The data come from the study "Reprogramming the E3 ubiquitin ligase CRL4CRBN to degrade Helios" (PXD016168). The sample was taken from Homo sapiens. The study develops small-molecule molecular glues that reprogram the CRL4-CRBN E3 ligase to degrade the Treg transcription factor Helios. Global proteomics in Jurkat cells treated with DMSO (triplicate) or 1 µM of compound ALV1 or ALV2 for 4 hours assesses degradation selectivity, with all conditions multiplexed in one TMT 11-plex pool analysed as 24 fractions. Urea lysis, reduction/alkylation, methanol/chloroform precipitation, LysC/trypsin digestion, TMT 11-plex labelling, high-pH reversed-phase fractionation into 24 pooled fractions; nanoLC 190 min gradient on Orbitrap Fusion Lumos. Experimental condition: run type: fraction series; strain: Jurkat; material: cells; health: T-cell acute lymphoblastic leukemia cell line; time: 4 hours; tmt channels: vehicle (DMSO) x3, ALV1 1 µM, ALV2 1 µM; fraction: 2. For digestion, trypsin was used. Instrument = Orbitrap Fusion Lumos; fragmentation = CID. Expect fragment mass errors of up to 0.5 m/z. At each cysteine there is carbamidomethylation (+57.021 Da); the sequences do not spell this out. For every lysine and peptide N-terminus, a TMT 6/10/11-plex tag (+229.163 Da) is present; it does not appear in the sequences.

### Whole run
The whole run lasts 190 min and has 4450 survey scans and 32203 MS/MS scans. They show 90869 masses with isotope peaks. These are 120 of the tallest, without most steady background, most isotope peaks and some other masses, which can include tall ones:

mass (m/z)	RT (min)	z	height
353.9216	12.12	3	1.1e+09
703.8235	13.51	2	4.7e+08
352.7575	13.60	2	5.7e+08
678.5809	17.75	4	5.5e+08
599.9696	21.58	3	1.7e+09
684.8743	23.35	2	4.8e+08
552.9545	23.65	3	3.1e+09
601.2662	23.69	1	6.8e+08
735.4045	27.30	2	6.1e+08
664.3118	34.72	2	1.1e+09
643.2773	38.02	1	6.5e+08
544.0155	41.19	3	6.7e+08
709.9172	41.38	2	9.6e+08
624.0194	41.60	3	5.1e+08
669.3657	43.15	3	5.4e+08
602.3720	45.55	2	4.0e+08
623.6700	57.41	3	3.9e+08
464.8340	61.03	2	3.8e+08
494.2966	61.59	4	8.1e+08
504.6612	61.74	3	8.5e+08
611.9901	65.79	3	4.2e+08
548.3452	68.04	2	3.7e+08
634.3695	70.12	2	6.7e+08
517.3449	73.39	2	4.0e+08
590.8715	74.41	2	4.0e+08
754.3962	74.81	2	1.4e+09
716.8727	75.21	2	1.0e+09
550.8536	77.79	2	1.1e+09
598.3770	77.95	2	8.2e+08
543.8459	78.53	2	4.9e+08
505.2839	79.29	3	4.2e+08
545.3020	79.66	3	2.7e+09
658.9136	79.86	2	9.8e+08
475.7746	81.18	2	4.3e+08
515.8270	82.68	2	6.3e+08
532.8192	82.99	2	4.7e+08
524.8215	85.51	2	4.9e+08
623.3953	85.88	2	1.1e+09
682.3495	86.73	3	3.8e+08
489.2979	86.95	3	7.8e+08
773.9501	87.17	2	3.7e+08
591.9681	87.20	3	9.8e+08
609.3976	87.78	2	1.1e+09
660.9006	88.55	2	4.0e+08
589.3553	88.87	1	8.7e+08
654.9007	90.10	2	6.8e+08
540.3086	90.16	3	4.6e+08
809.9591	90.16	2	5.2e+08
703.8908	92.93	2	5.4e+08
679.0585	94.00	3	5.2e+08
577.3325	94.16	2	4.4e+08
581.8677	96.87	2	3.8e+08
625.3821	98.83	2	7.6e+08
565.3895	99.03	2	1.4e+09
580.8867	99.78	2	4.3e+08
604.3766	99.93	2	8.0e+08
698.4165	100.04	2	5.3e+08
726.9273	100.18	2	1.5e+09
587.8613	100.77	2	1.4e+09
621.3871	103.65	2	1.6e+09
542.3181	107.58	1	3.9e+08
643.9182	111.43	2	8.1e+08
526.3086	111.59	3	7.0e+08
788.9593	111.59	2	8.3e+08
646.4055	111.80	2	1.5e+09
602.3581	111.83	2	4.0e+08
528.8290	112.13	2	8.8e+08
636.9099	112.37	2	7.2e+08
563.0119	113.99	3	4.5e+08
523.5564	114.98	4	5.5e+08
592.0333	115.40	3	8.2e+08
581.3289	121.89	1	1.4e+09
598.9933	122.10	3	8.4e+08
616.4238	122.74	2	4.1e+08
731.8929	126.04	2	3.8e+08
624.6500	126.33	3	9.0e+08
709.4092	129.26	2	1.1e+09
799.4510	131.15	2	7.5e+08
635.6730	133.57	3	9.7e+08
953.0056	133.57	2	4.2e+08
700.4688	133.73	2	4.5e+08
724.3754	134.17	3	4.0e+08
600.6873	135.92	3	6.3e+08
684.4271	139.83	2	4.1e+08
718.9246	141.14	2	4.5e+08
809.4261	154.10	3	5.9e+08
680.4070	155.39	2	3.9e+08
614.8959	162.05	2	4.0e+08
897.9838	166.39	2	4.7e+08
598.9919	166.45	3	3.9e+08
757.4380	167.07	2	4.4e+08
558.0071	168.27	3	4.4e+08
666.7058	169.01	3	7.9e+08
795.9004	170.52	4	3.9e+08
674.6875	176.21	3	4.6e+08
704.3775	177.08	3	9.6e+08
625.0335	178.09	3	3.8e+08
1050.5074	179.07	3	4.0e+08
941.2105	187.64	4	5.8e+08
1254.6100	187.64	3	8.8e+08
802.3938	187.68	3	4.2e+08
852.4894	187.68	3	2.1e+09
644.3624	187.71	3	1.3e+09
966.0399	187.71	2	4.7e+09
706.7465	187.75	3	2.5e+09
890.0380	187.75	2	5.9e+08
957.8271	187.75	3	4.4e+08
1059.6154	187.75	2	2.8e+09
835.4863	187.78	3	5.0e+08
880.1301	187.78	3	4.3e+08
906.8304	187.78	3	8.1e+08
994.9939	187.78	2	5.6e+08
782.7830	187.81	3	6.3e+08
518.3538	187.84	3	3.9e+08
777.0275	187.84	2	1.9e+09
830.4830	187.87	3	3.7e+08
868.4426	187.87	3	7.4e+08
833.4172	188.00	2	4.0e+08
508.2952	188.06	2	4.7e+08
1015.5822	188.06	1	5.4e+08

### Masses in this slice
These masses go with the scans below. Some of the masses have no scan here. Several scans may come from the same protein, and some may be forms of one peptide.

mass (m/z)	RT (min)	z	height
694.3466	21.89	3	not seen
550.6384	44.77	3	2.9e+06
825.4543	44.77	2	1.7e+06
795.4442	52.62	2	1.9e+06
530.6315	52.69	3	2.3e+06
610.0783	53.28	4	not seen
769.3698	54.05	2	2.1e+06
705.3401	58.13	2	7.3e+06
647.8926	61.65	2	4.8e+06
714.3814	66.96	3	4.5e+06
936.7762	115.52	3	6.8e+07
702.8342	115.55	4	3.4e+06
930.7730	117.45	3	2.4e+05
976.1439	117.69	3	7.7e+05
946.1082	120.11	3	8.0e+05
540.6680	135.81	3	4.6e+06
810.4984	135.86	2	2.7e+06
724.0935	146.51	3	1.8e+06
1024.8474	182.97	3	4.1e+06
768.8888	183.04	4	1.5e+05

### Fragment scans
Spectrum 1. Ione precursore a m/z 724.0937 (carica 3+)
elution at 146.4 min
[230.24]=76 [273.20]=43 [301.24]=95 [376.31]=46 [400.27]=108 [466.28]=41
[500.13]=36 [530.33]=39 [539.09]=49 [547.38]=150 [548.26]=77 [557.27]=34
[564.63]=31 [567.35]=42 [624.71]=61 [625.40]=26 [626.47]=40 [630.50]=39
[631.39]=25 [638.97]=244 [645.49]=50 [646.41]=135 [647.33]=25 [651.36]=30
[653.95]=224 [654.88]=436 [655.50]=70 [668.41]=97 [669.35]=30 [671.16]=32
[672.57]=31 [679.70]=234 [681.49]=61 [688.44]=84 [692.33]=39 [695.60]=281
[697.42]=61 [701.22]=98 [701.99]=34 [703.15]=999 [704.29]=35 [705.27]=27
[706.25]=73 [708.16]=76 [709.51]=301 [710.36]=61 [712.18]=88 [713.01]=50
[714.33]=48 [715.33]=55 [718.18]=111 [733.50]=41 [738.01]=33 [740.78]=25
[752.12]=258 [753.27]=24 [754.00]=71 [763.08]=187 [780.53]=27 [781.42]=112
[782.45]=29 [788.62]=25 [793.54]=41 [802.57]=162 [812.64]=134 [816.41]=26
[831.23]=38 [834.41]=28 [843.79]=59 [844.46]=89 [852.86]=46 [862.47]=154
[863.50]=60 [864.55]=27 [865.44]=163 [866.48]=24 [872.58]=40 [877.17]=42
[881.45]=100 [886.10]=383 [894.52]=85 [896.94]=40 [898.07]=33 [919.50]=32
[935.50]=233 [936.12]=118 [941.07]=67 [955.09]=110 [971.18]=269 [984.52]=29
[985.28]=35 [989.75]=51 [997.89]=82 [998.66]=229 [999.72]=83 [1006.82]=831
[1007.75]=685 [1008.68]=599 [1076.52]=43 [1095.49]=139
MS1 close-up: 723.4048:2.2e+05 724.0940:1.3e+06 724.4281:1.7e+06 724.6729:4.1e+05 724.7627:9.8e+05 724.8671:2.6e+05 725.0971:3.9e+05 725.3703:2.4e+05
Assignments: 466.28: y4, 567.35: y5 +T, 668.41: y6 +T, 781.42: y7 +L, 894.52: y8 +I, 626.47: y9²⁺ +K, 654.88: y10²⁺ +G, 763.08: y12²⁺ +SE, 812.64: y13²⁺ +V, 886.10: y14²⁺ +F, 935.50: y15²⁺ +V, 301.24: b1 +A, 400.27: b2 +V, 547.38: b3 +F, 646.41: b4 +V, 733.50: b5 +S, 862.47: b6 +E, 919.50: b7 +G, 638.97: b8²⁺ +K, 695.60: b9²⁺ +I, 752.12: b10²⁺ +L, 802.57: b11²⁺ +T, 881.45: b13²⁺ +TG, 955.09: b14²⁺ +F, 998.66: b15²⁺ +S, 273.20: a1, 718.18: precursor-H2O³⁺, 647.33: b4 iso1, 669.35: y6 iso1, 782.45: y7 iso1, 863.50: b6 iso1
Sequence: AVFVSEGKILTTGFSR
Confidence: 99%
Source protein: Coronin-1A (CORO1A, P31146)

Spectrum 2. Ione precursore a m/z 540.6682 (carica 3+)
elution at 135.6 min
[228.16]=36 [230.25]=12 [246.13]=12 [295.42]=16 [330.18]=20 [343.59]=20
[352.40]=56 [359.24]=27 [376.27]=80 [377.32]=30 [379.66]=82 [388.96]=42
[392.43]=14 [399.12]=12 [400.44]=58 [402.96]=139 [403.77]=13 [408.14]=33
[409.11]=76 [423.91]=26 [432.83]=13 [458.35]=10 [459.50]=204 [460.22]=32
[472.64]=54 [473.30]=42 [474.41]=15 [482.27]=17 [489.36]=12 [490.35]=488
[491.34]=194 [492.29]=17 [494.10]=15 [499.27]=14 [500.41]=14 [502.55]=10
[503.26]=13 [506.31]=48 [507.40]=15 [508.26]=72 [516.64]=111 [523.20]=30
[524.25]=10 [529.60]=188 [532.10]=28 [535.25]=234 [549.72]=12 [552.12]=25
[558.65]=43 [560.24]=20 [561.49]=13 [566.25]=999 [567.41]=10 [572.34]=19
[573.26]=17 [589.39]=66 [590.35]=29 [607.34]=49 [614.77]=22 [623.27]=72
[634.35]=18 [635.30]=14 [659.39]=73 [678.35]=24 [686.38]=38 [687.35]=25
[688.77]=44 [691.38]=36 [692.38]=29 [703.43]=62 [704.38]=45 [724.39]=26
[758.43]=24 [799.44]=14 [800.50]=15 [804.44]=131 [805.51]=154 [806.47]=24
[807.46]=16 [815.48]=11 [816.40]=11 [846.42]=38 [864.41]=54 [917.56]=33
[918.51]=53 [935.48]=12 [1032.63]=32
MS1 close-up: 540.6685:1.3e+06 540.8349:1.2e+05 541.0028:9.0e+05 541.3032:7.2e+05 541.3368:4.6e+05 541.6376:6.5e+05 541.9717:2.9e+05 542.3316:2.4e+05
Assignments: 376.27: y1 +K, 490.35: y2 +N, 589.39: y3 +V, 703.43: y4 +N, 506.31: b2 +YI, 691.38: b4 +QG, 804.44: b5 +I, 402.96: b5²⁺, 917.56: b6 +L, 459.50: b6²⁺, 516.64: b7²⁺ +N, 566.25: b8²⁺ +V, 359.24: y1-NH3, 473.30: y2-NH3, 686.38: y4-NH3, 474.41: y2-NH3 iso1, 491.34: y2 iso1, 507.40: b2 iso1, 590.35: y3 iso1
Sequence: YIQGILNVNK
Confidence: 99%
Source protein: DIS3-like exonuclease 1 (DIS3L, Q8TF46)

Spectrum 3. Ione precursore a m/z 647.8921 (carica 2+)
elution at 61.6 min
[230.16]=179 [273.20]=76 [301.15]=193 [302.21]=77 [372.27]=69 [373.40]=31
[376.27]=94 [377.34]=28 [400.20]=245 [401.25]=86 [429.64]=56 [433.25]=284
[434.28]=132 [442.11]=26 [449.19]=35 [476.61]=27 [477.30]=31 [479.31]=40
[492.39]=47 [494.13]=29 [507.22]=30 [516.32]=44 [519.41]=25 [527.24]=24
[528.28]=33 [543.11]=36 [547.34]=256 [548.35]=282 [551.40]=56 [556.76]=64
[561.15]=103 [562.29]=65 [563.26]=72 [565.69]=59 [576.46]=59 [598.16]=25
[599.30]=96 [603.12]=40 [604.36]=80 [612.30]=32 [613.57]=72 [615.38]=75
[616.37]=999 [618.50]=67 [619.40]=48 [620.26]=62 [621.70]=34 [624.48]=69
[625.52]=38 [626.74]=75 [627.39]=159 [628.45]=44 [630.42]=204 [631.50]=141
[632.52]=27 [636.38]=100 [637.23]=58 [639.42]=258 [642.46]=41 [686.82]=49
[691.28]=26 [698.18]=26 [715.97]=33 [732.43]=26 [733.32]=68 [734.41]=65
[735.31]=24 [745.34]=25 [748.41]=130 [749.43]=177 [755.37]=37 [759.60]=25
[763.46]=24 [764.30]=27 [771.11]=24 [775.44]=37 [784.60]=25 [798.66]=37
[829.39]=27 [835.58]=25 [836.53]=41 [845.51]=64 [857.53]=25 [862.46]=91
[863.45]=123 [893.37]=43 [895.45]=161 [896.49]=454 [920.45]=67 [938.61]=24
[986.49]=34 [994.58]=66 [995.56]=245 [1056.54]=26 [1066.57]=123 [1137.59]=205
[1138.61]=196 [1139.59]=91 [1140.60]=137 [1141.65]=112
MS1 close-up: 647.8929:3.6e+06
Against scan 1, this peptide measures about 875.49 Da lighter. Shared peaks include scan 1's b1, b2, b3, b5 and b6.
Assignments: 376.27: y1 +K, 433.25: y2 +G, 562.29: y3 +E, 748.41: y5 +VS, 895.45: y6 +F, 994.58: y7 +V, 301.15: b1 +A, 400.20: b2 +V, 547.34: b3 +F, 733.32: b5 +VS, 862.46: b6 +E, 273.20: a1, 372.27: a2, 377.34: y1 iso1, 401.25: b2 iso1
Sequence: AVFVSEGK
Confidence: 98%
Source protein: Coronin-1A (CORO1A, P31146)

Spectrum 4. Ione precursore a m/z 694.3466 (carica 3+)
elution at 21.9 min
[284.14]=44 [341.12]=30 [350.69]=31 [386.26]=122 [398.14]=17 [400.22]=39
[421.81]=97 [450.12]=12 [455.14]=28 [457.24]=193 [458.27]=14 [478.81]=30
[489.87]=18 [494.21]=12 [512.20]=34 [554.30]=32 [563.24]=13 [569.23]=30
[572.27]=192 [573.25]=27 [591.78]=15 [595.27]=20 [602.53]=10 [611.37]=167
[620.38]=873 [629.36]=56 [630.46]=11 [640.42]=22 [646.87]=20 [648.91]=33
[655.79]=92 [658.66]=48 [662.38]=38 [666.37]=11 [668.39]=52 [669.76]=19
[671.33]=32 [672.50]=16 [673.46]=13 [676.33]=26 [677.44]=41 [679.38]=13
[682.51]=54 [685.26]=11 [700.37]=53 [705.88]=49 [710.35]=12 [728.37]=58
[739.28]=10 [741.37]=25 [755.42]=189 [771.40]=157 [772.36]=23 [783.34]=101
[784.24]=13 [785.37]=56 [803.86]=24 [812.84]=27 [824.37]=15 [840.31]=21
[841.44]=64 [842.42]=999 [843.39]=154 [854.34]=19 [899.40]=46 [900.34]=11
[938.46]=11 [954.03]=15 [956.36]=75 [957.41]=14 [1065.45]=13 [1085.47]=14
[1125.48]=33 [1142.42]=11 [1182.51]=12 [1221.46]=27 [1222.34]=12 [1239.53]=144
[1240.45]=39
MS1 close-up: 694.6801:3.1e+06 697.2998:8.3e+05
Assignments: 400.22: y3 +PQR, 572.27: y5 +DG, 671.33: y6 +V, 728.37: y7 +G, 785.37: y8 +G, 899.40: y10 +GG, 956.36: y11 +G, 478.81: y11²⁺, 1085.47: y12 +E, 655.79: y15²⁺ +APG, 629.36: b5, 700.37: b6 +A, 771.40: b7 +A, 386.26: b7²⁺, 648.91: b14²⁺, 677.44: b15²⁺ +G, 705.88: b16²⁺ +G, 755.42: b17²⁺ +V, 841.44: b19²⁺ +DG, 668.39: b15-H2O²⁺, 421.81: y9²⁺ or b8²⁺, 457.24: y4 or b3, 620.38: y14²⁺ or b13²⁺, 842.42: y9 or b8, 1239.53: y14 or b13, 573.25: y5 iso1, 630.46: b5 iso1, 672.50: y6 iso1, 772.36: b7 iso1, 900.34: y10 iso1, 957.41: y11 iso1
Sequence: AGVGDAAAPGEGGGGGVDGPQR
Confidence: 99%
Source protein: Transmembrane anterior posterior transformation protein 1 homolog (TAPT1, Q6NXT6)

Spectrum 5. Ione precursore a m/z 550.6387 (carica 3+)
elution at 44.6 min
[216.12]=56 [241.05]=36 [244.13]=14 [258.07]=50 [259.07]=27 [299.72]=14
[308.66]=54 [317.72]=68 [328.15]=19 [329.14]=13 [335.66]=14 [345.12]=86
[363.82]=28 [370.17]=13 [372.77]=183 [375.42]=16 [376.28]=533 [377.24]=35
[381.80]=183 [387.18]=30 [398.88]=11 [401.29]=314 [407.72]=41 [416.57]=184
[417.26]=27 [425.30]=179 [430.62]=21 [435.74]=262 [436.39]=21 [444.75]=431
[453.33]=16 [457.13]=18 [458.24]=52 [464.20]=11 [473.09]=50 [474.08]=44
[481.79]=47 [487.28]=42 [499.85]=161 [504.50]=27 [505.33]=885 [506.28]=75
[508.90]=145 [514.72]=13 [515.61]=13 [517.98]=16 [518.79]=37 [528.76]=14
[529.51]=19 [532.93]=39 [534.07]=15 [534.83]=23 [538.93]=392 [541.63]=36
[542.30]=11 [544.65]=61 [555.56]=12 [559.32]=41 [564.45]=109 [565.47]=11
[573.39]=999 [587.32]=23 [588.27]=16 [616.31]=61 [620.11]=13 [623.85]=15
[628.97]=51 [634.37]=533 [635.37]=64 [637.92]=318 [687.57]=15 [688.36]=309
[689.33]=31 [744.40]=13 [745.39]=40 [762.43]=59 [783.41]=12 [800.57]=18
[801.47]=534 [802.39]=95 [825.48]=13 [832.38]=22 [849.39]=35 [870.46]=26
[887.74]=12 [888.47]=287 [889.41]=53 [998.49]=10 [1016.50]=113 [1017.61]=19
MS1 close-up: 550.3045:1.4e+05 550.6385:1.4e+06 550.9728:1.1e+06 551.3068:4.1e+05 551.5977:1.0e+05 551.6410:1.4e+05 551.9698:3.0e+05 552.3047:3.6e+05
Assignments: 376.28: y1 +K, 505.33: y2 +E, 634.37: y3 +E, 317.72: y3²⁺, 762.43: y4 +Q, 381.80: y4²⁺, 849.39: y5 +S, 425.30: y5²⁺, 481.79: y6²⁺ +L, 458.24: b2 +EV, 559.32: b3 +T, 688.36: b4 +E, 801.47: b5 +L, 401.29: b5²⁺, 888.47: b6 +S, 444.75: b6²⁺, 1016.50: b7 +Q, 508.90: b7²⁺, 573.39: b8²⁺ +E, 637.92: b9²⁺ +E, 487.28: y2-H2O, 616.31: y3-H2O, 745.39: y4-NH3, 832.38: y5-NH3, 870.46: b6-H2O, 435.74: b6-H2O²⁺, 499.85: b7-H2O²⁺, 564.45: b8-H2O²⁺, 416.57: y5-H2O²⁺ or y5-NH3²⁺, 377.24: y1 iso1, 506.28: y2 iso1, 635.37: y3 iso1, 689.33: b4 iso1, 802.39: b5 iso1, 889.41: b6 iso1, 1017.61: b7 iso1
Sequence: EVTELSQEEK
Confidence: 99%
Source protein: Transcription factor E2F3 (E2F3, O00716)

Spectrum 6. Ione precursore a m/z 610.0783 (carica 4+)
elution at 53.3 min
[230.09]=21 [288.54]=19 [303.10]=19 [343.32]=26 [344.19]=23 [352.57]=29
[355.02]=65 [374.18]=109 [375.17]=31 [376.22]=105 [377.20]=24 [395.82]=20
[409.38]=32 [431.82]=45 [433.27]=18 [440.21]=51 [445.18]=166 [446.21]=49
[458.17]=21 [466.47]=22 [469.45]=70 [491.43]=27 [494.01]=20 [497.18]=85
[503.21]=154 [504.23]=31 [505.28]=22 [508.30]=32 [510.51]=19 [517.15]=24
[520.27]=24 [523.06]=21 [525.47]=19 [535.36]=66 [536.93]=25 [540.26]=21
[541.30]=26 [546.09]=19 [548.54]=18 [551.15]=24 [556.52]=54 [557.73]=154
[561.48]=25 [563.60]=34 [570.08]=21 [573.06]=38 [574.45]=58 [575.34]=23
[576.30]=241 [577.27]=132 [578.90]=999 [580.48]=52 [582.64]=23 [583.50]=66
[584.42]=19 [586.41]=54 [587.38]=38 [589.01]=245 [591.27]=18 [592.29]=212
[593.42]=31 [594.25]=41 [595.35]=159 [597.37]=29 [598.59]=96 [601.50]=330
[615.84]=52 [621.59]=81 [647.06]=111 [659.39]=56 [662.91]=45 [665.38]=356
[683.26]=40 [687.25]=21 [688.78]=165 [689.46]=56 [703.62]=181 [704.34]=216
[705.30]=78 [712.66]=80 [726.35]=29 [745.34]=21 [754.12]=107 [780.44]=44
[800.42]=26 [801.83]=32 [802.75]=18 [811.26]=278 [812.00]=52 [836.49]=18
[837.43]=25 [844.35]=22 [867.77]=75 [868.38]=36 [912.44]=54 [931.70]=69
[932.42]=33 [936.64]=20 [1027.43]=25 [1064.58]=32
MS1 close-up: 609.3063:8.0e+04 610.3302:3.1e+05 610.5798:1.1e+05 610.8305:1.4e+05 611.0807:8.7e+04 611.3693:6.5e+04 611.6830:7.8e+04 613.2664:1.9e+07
Assignments: 374.18: y3 +AQR, 445.18: y4 +A, 576.30: y5 +M, 704.34: y6 +Q, 780.44: b5, 647.06: b9²⁺, 703.62: b10²⁺ +L, 754.12: b11²⁺ +T, 811.26: b12²⁺ +N, 375.17: y3 iso1, 446.21: y4 iso1, 705.30: y6 iso1
Sequence: QTIAHQQQQLTNLQMAAQR
Confidence: 99%
Source protein: a variant or close relative of Poly(U)-binding-splicing factor PUF60 (PUF60, Q9UHX1)

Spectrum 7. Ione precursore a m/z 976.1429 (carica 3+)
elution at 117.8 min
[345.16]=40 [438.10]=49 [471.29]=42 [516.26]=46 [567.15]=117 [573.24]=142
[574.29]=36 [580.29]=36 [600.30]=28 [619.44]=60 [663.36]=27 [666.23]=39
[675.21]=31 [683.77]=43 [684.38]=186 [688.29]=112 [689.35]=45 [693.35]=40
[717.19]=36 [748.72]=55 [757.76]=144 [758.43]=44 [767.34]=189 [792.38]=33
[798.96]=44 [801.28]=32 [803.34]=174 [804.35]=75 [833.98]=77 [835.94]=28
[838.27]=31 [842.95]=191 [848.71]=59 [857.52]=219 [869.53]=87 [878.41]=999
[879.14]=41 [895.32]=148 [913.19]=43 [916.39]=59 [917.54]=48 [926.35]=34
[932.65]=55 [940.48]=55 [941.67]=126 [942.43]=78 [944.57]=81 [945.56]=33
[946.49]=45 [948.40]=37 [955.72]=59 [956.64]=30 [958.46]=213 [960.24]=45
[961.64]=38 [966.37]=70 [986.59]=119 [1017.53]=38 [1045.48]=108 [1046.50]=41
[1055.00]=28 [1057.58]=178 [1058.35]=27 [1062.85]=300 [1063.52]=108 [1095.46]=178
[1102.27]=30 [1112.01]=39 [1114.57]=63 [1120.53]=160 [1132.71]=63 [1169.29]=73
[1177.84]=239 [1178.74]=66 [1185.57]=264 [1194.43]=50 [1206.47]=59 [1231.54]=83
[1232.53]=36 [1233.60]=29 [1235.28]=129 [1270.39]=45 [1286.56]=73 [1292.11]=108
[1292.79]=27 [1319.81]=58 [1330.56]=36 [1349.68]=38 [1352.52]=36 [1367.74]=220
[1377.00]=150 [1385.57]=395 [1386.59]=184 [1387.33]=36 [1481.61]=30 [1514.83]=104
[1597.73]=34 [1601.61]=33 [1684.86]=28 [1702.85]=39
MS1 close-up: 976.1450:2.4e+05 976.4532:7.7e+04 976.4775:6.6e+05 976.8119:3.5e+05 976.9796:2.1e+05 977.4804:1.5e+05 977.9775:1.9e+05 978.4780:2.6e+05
Assignments: 516.26: y5, 663.36: y6 +F, 798.96: y12²⁺, 941.67: y15²⁺ +GEV, 1062.85: y17²⁺ +LE, 1120.53: y18²⁺ +D, 1177.84: y19²⁺ +D, 1235.28: y20²⁺ +D, 1292.11: y21²⁺ +I, 345.16: b1 +D, 573.24: b3 +ID, 688.29: b4 +D, 803.34: b5 +D, 1045.48: b7 +LE, 1231.54: b9 +GE, 1330.56: b10 +V, 1132.71: b16²⁺, 1319.81: b20²⁺, 1377.00: b21²⁺ +N, 1349.68: y10-NH3, 1367.74: b21-H2O²⁺, 574.29: b3 iso1, 689.35: b4 iso1, 804.35: b5 iso1, 1046.50: b7 iso1, 1232.53: b9 iso1
Sequence: DIDDDLEGEVTEECGKFGAVNR
Confidence: 99%
Source protein: Poly(U)-binding-splicing factor PUF60 (PUF60, Q9UHX1)

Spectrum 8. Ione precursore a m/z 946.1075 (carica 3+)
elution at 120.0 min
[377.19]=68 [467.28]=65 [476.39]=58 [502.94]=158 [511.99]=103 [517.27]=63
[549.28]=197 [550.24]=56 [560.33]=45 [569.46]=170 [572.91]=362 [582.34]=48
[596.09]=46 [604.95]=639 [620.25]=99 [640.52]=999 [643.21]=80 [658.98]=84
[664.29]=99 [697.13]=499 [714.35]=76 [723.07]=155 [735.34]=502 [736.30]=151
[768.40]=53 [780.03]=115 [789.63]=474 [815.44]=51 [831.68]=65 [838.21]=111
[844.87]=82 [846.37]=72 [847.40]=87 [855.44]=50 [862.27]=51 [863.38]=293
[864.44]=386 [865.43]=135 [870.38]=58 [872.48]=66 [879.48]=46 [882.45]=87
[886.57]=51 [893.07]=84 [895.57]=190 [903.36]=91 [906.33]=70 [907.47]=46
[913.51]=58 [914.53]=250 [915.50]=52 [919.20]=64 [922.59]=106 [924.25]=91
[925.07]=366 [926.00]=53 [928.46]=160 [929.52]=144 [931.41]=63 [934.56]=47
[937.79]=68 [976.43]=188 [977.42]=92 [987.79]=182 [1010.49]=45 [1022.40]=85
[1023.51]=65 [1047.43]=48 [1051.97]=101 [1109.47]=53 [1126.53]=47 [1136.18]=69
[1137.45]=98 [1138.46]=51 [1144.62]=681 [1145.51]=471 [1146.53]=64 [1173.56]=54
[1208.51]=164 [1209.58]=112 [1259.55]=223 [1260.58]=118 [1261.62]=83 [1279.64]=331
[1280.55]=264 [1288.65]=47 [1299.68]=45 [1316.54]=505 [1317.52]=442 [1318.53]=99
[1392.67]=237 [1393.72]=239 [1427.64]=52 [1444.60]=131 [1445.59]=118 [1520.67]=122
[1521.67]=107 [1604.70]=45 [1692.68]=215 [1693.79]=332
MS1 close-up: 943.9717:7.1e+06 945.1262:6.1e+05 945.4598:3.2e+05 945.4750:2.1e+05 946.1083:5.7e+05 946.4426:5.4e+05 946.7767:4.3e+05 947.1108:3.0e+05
Assignments: 377.19: y3 +S(fo)SR, 549.28: y5 +GD, 620.25: y6 +A, 863.38: y8 +QD, 976.43: y9 +L, 1047.43: y10 +A, 572.91: y11²⁺ +P, 1259.55: y12 +D, 1316.54: y13 +G, 658.98: y13²⁺, 1444.60: y14 +Q, 723.07: y14²⁺, 517.27: b3 +GTE, 664.29: b4 +F, 864.44: b6 +AE, 1022.40: b8 +SA, 511.99: b8²⁺, 1137.45: b9 +D, 569.46: b9²⁺, 1208.51: b10 +A, 604.95: b10²⁺, 1279.64: b11 +A, 640.52: b11²⁺, 1392.67: b12 +L, 1520.67: b13 +Q, 789.63: b14²⁺ +G, 1692.68: b15 +D, 895.57: b16²⁺ +P, 987.79: b18²⁺ +AL, 1126.53: y11-H2O, 1427.64: y14-NH3, 886.57: b16-H2O²⁺, 735.34: y7 or b5, 1144.62: y11 or b21²⁺, 550.24: y5 iso1, 865.43: b6 iso1, 977.42: y9 iso1, 1023.51: b8 iso1, 1138.46: b9 iso1, 1209.58: b10 iso1, 1260.58: y12 iso1, 1280.55: b11 iso1, 1317.52: y13 iso1, 1393.72: b12 iso1, 1445.59: y14 iso1, 1521.67: b13 iso1
Sequence: GTEFAESADAALQGDPALQDAGDS(fo)SR
Confidence: 45%
Other contenders: GTEFAESADAALQGDPALQDAGDSS(fo)R, 45%
These differ only in where the modification sits.
Source protein: Glycophorin-C (GYPC, P04921)

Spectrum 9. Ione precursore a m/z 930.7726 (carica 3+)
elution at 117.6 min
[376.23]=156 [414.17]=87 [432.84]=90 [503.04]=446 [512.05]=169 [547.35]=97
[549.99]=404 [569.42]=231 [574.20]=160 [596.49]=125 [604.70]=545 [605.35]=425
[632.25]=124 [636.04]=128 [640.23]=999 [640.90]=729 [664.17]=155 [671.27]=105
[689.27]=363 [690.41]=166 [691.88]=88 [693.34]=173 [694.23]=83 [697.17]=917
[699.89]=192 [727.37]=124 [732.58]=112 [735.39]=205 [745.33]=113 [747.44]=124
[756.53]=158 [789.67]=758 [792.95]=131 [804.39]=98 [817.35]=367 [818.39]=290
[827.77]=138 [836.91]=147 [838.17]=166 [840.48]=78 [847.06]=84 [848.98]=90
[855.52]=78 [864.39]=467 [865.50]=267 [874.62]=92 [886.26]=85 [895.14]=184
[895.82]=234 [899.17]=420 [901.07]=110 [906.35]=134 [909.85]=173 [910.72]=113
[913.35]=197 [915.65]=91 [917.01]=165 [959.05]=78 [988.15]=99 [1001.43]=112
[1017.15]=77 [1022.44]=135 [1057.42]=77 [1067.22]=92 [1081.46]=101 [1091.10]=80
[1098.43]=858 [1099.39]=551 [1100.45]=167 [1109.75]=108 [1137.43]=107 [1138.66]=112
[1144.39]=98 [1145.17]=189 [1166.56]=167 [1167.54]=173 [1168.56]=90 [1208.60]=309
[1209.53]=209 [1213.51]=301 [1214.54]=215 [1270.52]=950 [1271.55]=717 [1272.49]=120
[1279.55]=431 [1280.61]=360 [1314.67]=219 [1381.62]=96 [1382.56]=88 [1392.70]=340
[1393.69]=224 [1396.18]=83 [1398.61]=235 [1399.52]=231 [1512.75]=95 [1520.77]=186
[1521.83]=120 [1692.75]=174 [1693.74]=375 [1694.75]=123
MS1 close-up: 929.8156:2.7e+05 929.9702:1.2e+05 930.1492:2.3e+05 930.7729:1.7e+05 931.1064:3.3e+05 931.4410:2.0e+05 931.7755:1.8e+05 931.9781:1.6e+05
Assignments: 503.04: y5, 574.20: y6 +A, 689.27: y7 +D, 817.35: y8 +Q, 1001.43: y10 +AL, 1098.43: y11 +P, 549.99: y11²⁺, 1213.51: y12 +D, 1270.52: y13 +G, 636.04: y13²⁺, 1398.61: y14 +Q, 699.89: y14²⁺, 756.53: y15²⁺ +L, 735.39: b5, 864.39: b6 +E, 1022.44: b8 +SA, 1208.60: b10 +DA, 1279.55: b11 +A, 640.23: b11²⁺, 1392.70: b12 +L, 1520.77: b13 +Q, 789.67: b14²⁺ +G, 1692.75: b15 +D, 847.06: b15²⁺, 671.27: y7-H2O, 913.35: y9-NH3, 1081.46: y11-NH3, 1137.43: b9 or y23²⁺, 690.41: y7 iso1, 865.50: b6 iso1, 1099.39: y11 iso1, 1209.53: b10 iso1, 1214.54: y12 iso1, 1271.55: y13 iso1, 1280.61: b11 iso1, 1393.69: b12 iso1, 1399.52: y14 iso1, 1521.83: b13 iso1
Sequence: GTEFAESADAALQGDPALQDAGD(-h2o)SSR
Confidence: 30%
Other contenders: GTEFAESADAALQGDPALQDAGDSS(-h2o)R, 25%; GTEFAESADAALQGDPALQDAGDS(-h2o)SR, 25%
These differ only in where the modification sits.
Source protein: Glycophorin-C (GYPC, P04921)

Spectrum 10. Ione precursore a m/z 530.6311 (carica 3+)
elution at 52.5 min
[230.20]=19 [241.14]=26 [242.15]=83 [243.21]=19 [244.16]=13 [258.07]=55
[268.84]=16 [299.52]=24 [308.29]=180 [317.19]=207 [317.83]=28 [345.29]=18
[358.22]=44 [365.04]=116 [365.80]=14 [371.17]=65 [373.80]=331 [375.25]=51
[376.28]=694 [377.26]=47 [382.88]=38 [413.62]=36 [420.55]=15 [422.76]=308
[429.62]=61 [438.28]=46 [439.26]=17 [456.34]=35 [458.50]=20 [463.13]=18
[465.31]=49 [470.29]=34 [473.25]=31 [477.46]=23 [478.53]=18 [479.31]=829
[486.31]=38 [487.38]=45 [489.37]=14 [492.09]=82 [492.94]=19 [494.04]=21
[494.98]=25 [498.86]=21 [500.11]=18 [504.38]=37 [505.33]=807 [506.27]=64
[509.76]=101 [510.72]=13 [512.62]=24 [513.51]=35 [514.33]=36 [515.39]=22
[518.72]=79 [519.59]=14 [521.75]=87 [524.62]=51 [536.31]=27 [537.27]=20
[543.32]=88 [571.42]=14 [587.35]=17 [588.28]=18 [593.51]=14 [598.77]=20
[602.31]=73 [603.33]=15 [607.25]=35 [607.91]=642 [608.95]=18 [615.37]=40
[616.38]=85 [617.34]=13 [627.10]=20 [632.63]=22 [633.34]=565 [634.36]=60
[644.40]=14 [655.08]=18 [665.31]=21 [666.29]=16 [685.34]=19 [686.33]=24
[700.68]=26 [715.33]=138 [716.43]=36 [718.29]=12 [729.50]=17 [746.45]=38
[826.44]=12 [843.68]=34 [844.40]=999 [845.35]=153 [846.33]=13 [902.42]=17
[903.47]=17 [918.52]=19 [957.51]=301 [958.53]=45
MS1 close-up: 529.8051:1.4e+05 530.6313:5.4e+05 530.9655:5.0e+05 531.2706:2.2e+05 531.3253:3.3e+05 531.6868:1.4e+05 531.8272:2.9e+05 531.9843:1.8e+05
Assignments: 376.28: y1 +K, 505.33: y2 +E, 633.34: y3 +Q, 317.19: y3²⁺, 746.45: y4 +I, 373.80: y4²⁺, 438.28: y5²⁺ +E, 494.98: y6²⁺ +L, 473.25: b2 +NE, 602.31: b3 +E, 715.33: b4 +L, 844.40: b5 +E, 422.76: b5²⁺, 957.51: b6 +I, 479.31: b6²⁺, 543.32: b7²⁺ +Q, 607.91: b8²⁺ +E, 616.38: y3-NH3, 365.04: y4-H2O²⁺ or y4-NH3²⁺, 377.26: y1 iso1, 506.27: y2 iso1, 603.33: b3 iso1, 617.34: y3-NH3 iso1, 634.36: y3 iso1, 716.43: b4 iso1, 845.35: b5 iso1, 958.53: b6 iso1
Sequence: NEELEIQEK
Confidence: 99%
Source protein: Claspin (CLSPN, Q9HAW4)

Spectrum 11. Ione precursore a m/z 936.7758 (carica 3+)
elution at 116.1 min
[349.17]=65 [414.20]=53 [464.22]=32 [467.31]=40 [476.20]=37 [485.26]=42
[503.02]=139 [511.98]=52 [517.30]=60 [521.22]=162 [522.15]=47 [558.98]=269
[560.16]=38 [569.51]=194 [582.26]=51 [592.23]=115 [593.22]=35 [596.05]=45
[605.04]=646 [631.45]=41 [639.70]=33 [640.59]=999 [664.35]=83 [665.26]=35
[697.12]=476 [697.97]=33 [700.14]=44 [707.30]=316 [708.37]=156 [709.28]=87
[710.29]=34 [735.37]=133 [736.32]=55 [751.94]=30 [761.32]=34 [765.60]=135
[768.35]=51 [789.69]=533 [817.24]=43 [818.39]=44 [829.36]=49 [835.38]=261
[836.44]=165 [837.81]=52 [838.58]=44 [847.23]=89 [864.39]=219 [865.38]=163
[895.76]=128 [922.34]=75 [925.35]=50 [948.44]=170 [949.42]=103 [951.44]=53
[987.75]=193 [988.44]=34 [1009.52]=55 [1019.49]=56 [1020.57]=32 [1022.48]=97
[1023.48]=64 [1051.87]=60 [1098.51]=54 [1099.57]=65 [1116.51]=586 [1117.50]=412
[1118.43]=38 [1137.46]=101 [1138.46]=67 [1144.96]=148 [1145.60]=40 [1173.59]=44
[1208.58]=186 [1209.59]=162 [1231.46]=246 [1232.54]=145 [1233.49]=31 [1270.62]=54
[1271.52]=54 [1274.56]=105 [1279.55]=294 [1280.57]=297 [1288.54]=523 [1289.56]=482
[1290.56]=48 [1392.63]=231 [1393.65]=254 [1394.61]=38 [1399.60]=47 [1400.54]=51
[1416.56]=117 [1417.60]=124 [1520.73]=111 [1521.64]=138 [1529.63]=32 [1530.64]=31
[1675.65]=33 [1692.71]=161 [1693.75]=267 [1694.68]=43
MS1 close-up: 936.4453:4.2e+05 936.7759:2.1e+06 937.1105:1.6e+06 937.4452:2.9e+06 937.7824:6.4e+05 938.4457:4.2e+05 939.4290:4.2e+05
Assignments: 349.17: y3 +SSR, 464.22: y4 +D, 521.22: y5 +G, 592.23: y6 +A, 707.30: y7 +D, 835.38: y8 +Q, 948.44: y9 +L, 1019.49: y10 +A, 1116.51: y11 +P, 558.98: y11²⁺, 1231.46: y12 +D, 1288.54: y13 +G, 1416.56: y14 +Q, 1529.63: y15 +L, 765.60: y15²⁺, 517.30: b3 +GTE, 664.35: b4 +F, 735.37: b5 +A, 864.39: b6 +E, 951.44: b7 +S, 1022.48: b8 +A, 1137.46: b9 +D, 1208.58: b10 +A, 605.04: b10²⁺, 1279.55: b11 +A, 1392.63: b12 +L, 697.12: b12²⁺, 1520.73: b13 +Q, 789.69: b14²⁺ +G, 1692.71: b15 +D, 847.23: b15²⁺, 895.76: b16²⁺ +P, 987.75: b18²⁺ +AL, 1144.96: b21²⁺ +QDA, 1274.56: b24²⁺ +GDS, 817.24: y8-H2O, 818.39: y8-NH3, 1098.51: y11-H2O, 1099.57: y11-NH3, 1271.52: y13-NH3, 1399.60: y14-NH3, 751.94: b13-H2O²⁺, 522.15: y5 iso1, 593.22: y6 iso1, 665.26: b4 iso1, 708.37: y7 iso1, 736.32: b5 iso1, 949.42: y9 iso1, 1020.57: y10 iso1, 1023.48: b8 iso1, 1117.50: y11 iso1, 1138.46: b9 iso1, 1209.59: b10 iso1, 1232.54: y12 iso1, 1280.57: b11 iso1, 1289.56: y13 iso1, 1400.54: y14-NH3 iso1, 1417.60: y14 iso1, 1530.64: y15 iso1
Sequence: GTEFAESADAALQGDPALQDAGDSSR
Confidence: 99%
Source protein: Glycophorin-C (GYPC, P04921)

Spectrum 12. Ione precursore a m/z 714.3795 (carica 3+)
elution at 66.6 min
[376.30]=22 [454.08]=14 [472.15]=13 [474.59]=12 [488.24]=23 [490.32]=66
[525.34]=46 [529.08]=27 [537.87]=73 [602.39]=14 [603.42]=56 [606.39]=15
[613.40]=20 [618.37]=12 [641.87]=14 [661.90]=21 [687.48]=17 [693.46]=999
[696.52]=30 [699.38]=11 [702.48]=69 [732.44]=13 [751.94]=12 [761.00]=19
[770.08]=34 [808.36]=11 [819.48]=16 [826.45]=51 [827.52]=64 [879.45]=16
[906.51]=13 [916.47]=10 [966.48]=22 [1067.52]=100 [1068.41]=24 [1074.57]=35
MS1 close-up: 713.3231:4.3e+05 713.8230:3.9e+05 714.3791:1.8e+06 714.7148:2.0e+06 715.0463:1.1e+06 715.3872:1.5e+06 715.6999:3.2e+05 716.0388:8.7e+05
Assignments: 376.30: y1 +K, 490.32: y2 +N, 603.42: y3 +L, 1074.57: y8, 537.87: y8²⁺, 693.46: b4, 966.48: b7 +DAS, 1067.52: b8 +T, 661.90: b11²⁺ +PAS, 770.08: b13²⁺ +SE, 826.45: b14²⁺ +L, 525.34: b8-H2O²⁺, 696.52: b12-H2O²⁺, 1068.41: b8 iso1
Sequence: FTSQDASTPASSELNK
Confidence: 99%
Source protein: Claspin (CLSPN, Q9HAW4)

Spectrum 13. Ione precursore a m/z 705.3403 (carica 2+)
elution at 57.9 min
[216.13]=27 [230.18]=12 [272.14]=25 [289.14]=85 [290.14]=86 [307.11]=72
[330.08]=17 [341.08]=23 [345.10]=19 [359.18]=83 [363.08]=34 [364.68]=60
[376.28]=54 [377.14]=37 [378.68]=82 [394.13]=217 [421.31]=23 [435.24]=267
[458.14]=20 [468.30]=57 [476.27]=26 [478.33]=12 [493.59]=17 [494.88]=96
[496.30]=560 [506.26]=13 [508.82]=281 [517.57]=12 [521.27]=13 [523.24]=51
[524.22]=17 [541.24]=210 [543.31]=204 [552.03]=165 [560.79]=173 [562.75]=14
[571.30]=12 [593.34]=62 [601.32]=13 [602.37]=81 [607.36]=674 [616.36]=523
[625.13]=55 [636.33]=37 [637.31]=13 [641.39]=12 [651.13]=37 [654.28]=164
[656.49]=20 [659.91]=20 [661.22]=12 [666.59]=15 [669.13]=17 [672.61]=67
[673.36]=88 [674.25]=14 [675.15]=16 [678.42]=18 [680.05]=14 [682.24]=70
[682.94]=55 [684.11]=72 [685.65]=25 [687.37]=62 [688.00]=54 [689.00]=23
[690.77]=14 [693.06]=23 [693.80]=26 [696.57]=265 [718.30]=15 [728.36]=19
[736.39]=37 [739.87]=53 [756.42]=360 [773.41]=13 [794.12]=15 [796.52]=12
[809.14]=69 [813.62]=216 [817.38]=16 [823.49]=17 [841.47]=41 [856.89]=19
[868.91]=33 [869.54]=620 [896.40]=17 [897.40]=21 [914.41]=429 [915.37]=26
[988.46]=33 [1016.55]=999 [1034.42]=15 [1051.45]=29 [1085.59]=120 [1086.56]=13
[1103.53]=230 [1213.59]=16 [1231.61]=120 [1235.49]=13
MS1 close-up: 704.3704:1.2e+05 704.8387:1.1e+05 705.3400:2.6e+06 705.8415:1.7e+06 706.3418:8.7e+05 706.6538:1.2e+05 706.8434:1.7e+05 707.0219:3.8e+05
Assignments: 307.11: y2 +QC, 394.13: y3 +S, 541.24: y4 +F, 654.28: y5 +L, 914.41: y7 +PY, 1051.45: y8 +H, 359.18: b1 +E, 496.30: b2 +H, 593.34: b3 +P, 756.42: b4 +Y, 378.68: b4²⁺, 869.54: b5 +L, 435.24: b5²⁺, 1016.55: b6 +F, 508.82: b6²⁺, 1103.53: b7 +S, 1231.61: b8 +Q, 616.36: b8²⁺, 289.14: y2-H2O, 290.14: y2-NH3, 523.24: y4-H2O, 636.33: y5-H2O, 897.40: y7-NH3, 1085.59: b7-H2O, 468.30: a2, 841.47: a5, 696.57: precursor-H2O²⁺, 915.37: y7 iso1, 1086.56: b7-H2O iso1
Sequence: EHPYLFSQC
Confidence: 99%
Source protein: Leukotriene A-4 hydrolase (LTA4H, P09960)

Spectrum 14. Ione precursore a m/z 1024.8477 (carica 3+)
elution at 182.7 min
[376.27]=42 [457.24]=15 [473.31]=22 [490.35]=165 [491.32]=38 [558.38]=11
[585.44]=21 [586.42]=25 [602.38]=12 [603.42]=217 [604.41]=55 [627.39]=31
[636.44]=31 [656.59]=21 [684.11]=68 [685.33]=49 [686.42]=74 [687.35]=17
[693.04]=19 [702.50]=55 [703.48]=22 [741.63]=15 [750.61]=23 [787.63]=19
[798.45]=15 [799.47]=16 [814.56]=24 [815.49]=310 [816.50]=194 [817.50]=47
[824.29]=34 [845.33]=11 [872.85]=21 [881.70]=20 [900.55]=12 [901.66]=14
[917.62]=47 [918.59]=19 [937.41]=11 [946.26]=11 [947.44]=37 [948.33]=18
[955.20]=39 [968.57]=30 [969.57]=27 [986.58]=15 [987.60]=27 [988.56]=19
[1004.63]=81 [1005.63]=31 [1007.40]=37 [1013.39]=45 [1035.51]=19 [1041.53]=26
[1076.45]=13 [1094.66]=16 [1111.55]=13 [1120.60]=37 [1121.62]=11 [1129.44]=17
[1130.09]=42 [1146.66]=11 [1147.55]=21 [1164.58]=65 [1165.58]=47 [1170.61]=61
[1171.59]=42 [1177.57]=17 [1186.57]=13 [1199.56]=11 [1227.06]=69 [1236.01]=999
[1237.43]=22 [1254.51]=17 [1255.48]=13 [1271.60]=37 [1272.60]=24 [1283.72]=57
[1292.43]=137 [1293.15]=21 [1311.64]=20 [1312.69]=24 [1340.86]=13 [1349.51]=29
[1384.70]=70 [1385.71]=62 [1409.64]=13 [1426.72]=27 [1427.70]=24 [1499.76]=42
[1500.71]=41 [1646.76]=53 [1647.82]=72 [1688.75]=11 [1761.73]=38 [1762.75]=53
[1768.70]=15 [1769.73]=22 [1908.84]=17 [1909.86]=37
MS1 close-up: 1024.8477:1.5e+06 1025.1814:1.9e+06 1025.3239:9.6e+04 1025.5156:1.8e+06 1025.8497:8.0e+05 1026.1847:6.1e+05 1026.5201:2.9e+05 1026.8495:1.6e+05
Assignments: 376.27: y1 +K, 490.35: y2 +N, 603.42: y3 +I, 702.50: y4 +V, 816.50: y5 +N, 917.62: y6 +T, 1004.63: y7 +S, 1164.58: y8 +C, 1311.64: y9 +F, 1426.72: y10 +D, 558.38: b3 +INT, 686.42: b4 +Q, 815.49: b5 +E, 1041.53: b7 +PE, 1170.61: b8 +E, 1271.60: b9 +T, 1384.70: b10 +L, 1499.76: b11 +D, 750.61: b11²⁺, 1646.76: b12 +F, 1761.73: b13 +D, 955.20: b14²⁺ +F, 1236.01: b19²⁺, 1292.43: b20²⁺ +I, 473.31: y2-NH3, 585.44: y3-H2O, 586.42: y3-NH3, 987.60: y7-NH3, 491.32: y2 iso1, 604.41: y3 iso1, 687.35: b4 iso1, 703.48: y4 iso1, 817.50: y5 iso1, 918.59: y6 iso1, 988.56: y7-NH3 iso1, 1005.63: y7 iso1, 1165.58: y8 iso1, 1171.59: b8 iso1, 1272.60: b9 iso1, 1385.71: b10 iso1, 1427.70: y10 iso1, 1500.71: b11 iso1
Sequence: INTQEPEETLDFDFCSTNVINK
Confidence: 99%
Source protein: Cell cycle checkpoint protein RAD1 (RAD1, O60671)

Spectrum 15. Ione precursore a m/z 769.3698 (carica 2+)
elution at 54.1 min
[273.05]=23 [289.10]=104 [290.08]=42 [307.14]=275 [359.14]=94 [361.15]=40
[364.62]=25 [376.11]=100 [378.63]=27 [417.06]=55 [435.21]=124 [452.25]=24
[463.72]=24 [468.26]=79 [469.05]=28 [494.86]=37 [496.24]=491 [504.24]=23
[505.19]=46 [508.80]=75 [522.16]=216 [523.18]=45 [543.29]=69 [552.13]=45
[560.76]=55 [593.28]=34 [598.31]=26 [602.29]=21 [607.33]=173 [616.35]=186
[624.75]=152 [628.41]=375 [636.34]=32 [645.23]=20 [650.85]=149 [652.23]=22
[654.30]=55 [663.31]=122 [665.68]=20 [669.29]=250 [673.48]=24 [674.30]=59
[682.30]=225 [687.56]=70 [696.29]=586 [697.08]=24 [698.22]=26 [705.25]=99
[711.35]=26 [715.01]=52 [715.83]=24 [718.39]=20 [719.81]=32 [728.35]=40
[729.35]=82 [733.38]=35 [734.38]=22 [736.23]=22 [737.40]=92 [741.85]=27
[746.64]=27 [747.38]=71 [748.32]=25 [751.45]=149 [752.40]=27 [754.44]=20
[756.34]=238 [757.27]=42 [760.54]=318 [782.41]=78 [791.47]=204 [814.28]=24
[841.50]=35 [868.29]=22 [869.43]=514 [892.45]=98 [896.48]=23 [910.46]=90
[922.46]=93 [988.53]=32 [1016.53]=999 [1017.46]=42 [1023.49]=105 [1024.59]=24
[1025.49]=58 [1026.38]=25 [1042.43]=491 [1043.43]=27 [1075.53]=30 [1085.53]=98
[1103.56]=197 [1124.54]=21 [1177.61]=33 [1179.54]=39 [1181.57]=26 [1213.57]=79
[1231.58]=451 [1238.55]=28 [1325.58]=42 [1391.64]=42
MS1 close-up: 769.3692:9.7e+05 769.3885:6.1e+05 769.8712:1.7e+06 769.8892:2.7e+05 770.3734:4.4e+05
Compared with scan 13, this peptide measures about 128.06 Da heavier. Recurring here: that scan's b2, b3, b4, b5, b6, b7, b8 and b8²⁺. Shifted by that mass: scan 13's y2 to 435.21 (y3 here), y3 to 522.16 (y4 here), y4 to 669.29 (y5 here), y5 to 782.41 (y6 here), y7 to 1042.43 (y8 here).
Assignments: 307.14: y2 +CQ, 435.21: y3 +Q, 522.16: y4 +S, 669.29: y5 +F, 782.41: y6 +L, 1042.43: y8 +PY, 1179.54: y9 +H, 359.14: b1 +E, 496.24: b2 +H, 593.28: b3 +P, 756.34: b4 +Y, 869.43: b5 +L, 1016.53: b6 +F, 1103.56: b7 +S, 1231.58: b8 +Q, 616.35: b8²⁺, 1391.64: b9 +C, 696.29: b9²⁺, 289.10: y2-H2O, 504.24: y4-H2O, 505.19: y4-NH3, 652.23: y5-NH3, 1025.49: y8-NH3, 1085.53: b7-H2O, 1213.57: b8-H2O, 468.26: a2, 728.35: a4, 841.50: a5, 988.53: a6, 1075.53: a7, 760.54: precursor-H2O²⁺, 523.18: y4 iso1, 757.27: b4 iso1, 1017.46: b6 iso1, 1026.38: y8-NH3 iso1, 1043.43: y8 iso1
Sequence: EHPYLFSQCQ
Confidence: 99%
Source protein: Leukotriene A-4 hydrolase (LTA4H, P09960)

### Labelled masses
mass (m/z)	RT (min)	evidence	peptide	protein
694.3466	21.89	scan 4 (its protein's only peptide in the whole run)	AGVGDAAAPGEGGGGGVDGPQR	TAPT1 (rests on one peptide)
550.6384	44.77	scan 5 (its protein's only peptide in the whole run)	EVTELSQEEK	E2F3 (rests on one peptide)
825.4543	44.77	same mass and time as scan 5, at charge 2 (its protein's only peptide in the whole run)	EVTELSQEEK	E2F3 (rests on one peptide)
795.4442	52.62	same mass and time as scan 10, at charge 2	NEELEIQEK	CLSPN
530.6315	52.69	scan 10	NEELEIQEK	CLSPN
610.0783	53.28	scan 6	QTIAHQQQQLTNLQMAAQR	a variant or close relative of PUF60
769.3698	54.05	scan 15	EHPYLFSQCQ	LTA4H
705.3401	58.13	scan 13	EHPYLFSQC	LTA4H
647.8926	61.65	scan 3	AVFVSEGK	CORO1A
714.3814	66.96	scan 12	FTSQDASTPASSELNK	CLSPN
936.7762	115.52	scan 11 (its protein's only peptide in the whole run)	GTEFAESADAALQGDPALQDAGDSSR	GYPC (rests on one peptide)
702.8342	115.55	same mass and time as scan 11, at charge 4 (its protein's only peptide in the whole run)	GTEFAESADAALQGDPALQDAGDSSR	GYPC (rests on one peptide)
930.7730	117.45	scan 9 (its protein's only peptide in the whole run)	GTEFAESADAALQGDPALQDAGD(-h2o)SSR (site uncertain)	GYPC (rests on one peptide)
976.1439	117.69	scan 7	DIDDDLEGEVTEECGKFGAVNR	PUF60
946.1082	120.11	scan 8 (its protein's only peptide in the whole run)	GTEFAESADAALQGDPALQDAGDS(fo)SR (site uncertain)	GYPC (rests on one peptide)
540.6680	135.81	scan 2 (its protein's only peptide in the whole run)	YIQGILNVNK	DIS3L (rests on one peptide)
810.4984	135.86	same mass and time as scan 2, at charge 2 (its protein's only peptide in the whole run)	YIQGILNVNK	DIS3L (rests on one peptide)
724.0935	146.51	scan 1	AVFVSEGKILTTGFSR	CORO1A
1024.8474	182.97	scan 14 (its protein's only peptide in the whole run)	INTQEPEETLDFDFCSTNVINK	RAD1 (rests on one peptide)
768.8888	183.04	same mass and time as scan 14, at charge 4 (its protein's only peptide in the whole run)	INTQEPEETLDFDFCSTNVINK	RAD1 (rests on one peptide)

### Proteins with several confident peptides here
- Scans 1 and 3: 2 peptides of Coronin-1A (CORO1A, P31146). These scans cover residues 226-241 of its 461 residues.
- Scans 6 and 7: 2 peptides of Poly(U)-binding-splicing factor PUF60 (PUF60, Q9UHX1) or of its close relatives.
- Scans 10 and 12: 2 peptides of Claspin (CLSPN, Q9HAW4). These scans cover residues 404-412 and 948-963 of its 1339 residues.
- Scans 13 and 15: 2 peptides of Leukotriene A-4 hydrolase (LTA4H, P09960). These scans cover residues 128-137 of its 611 residues.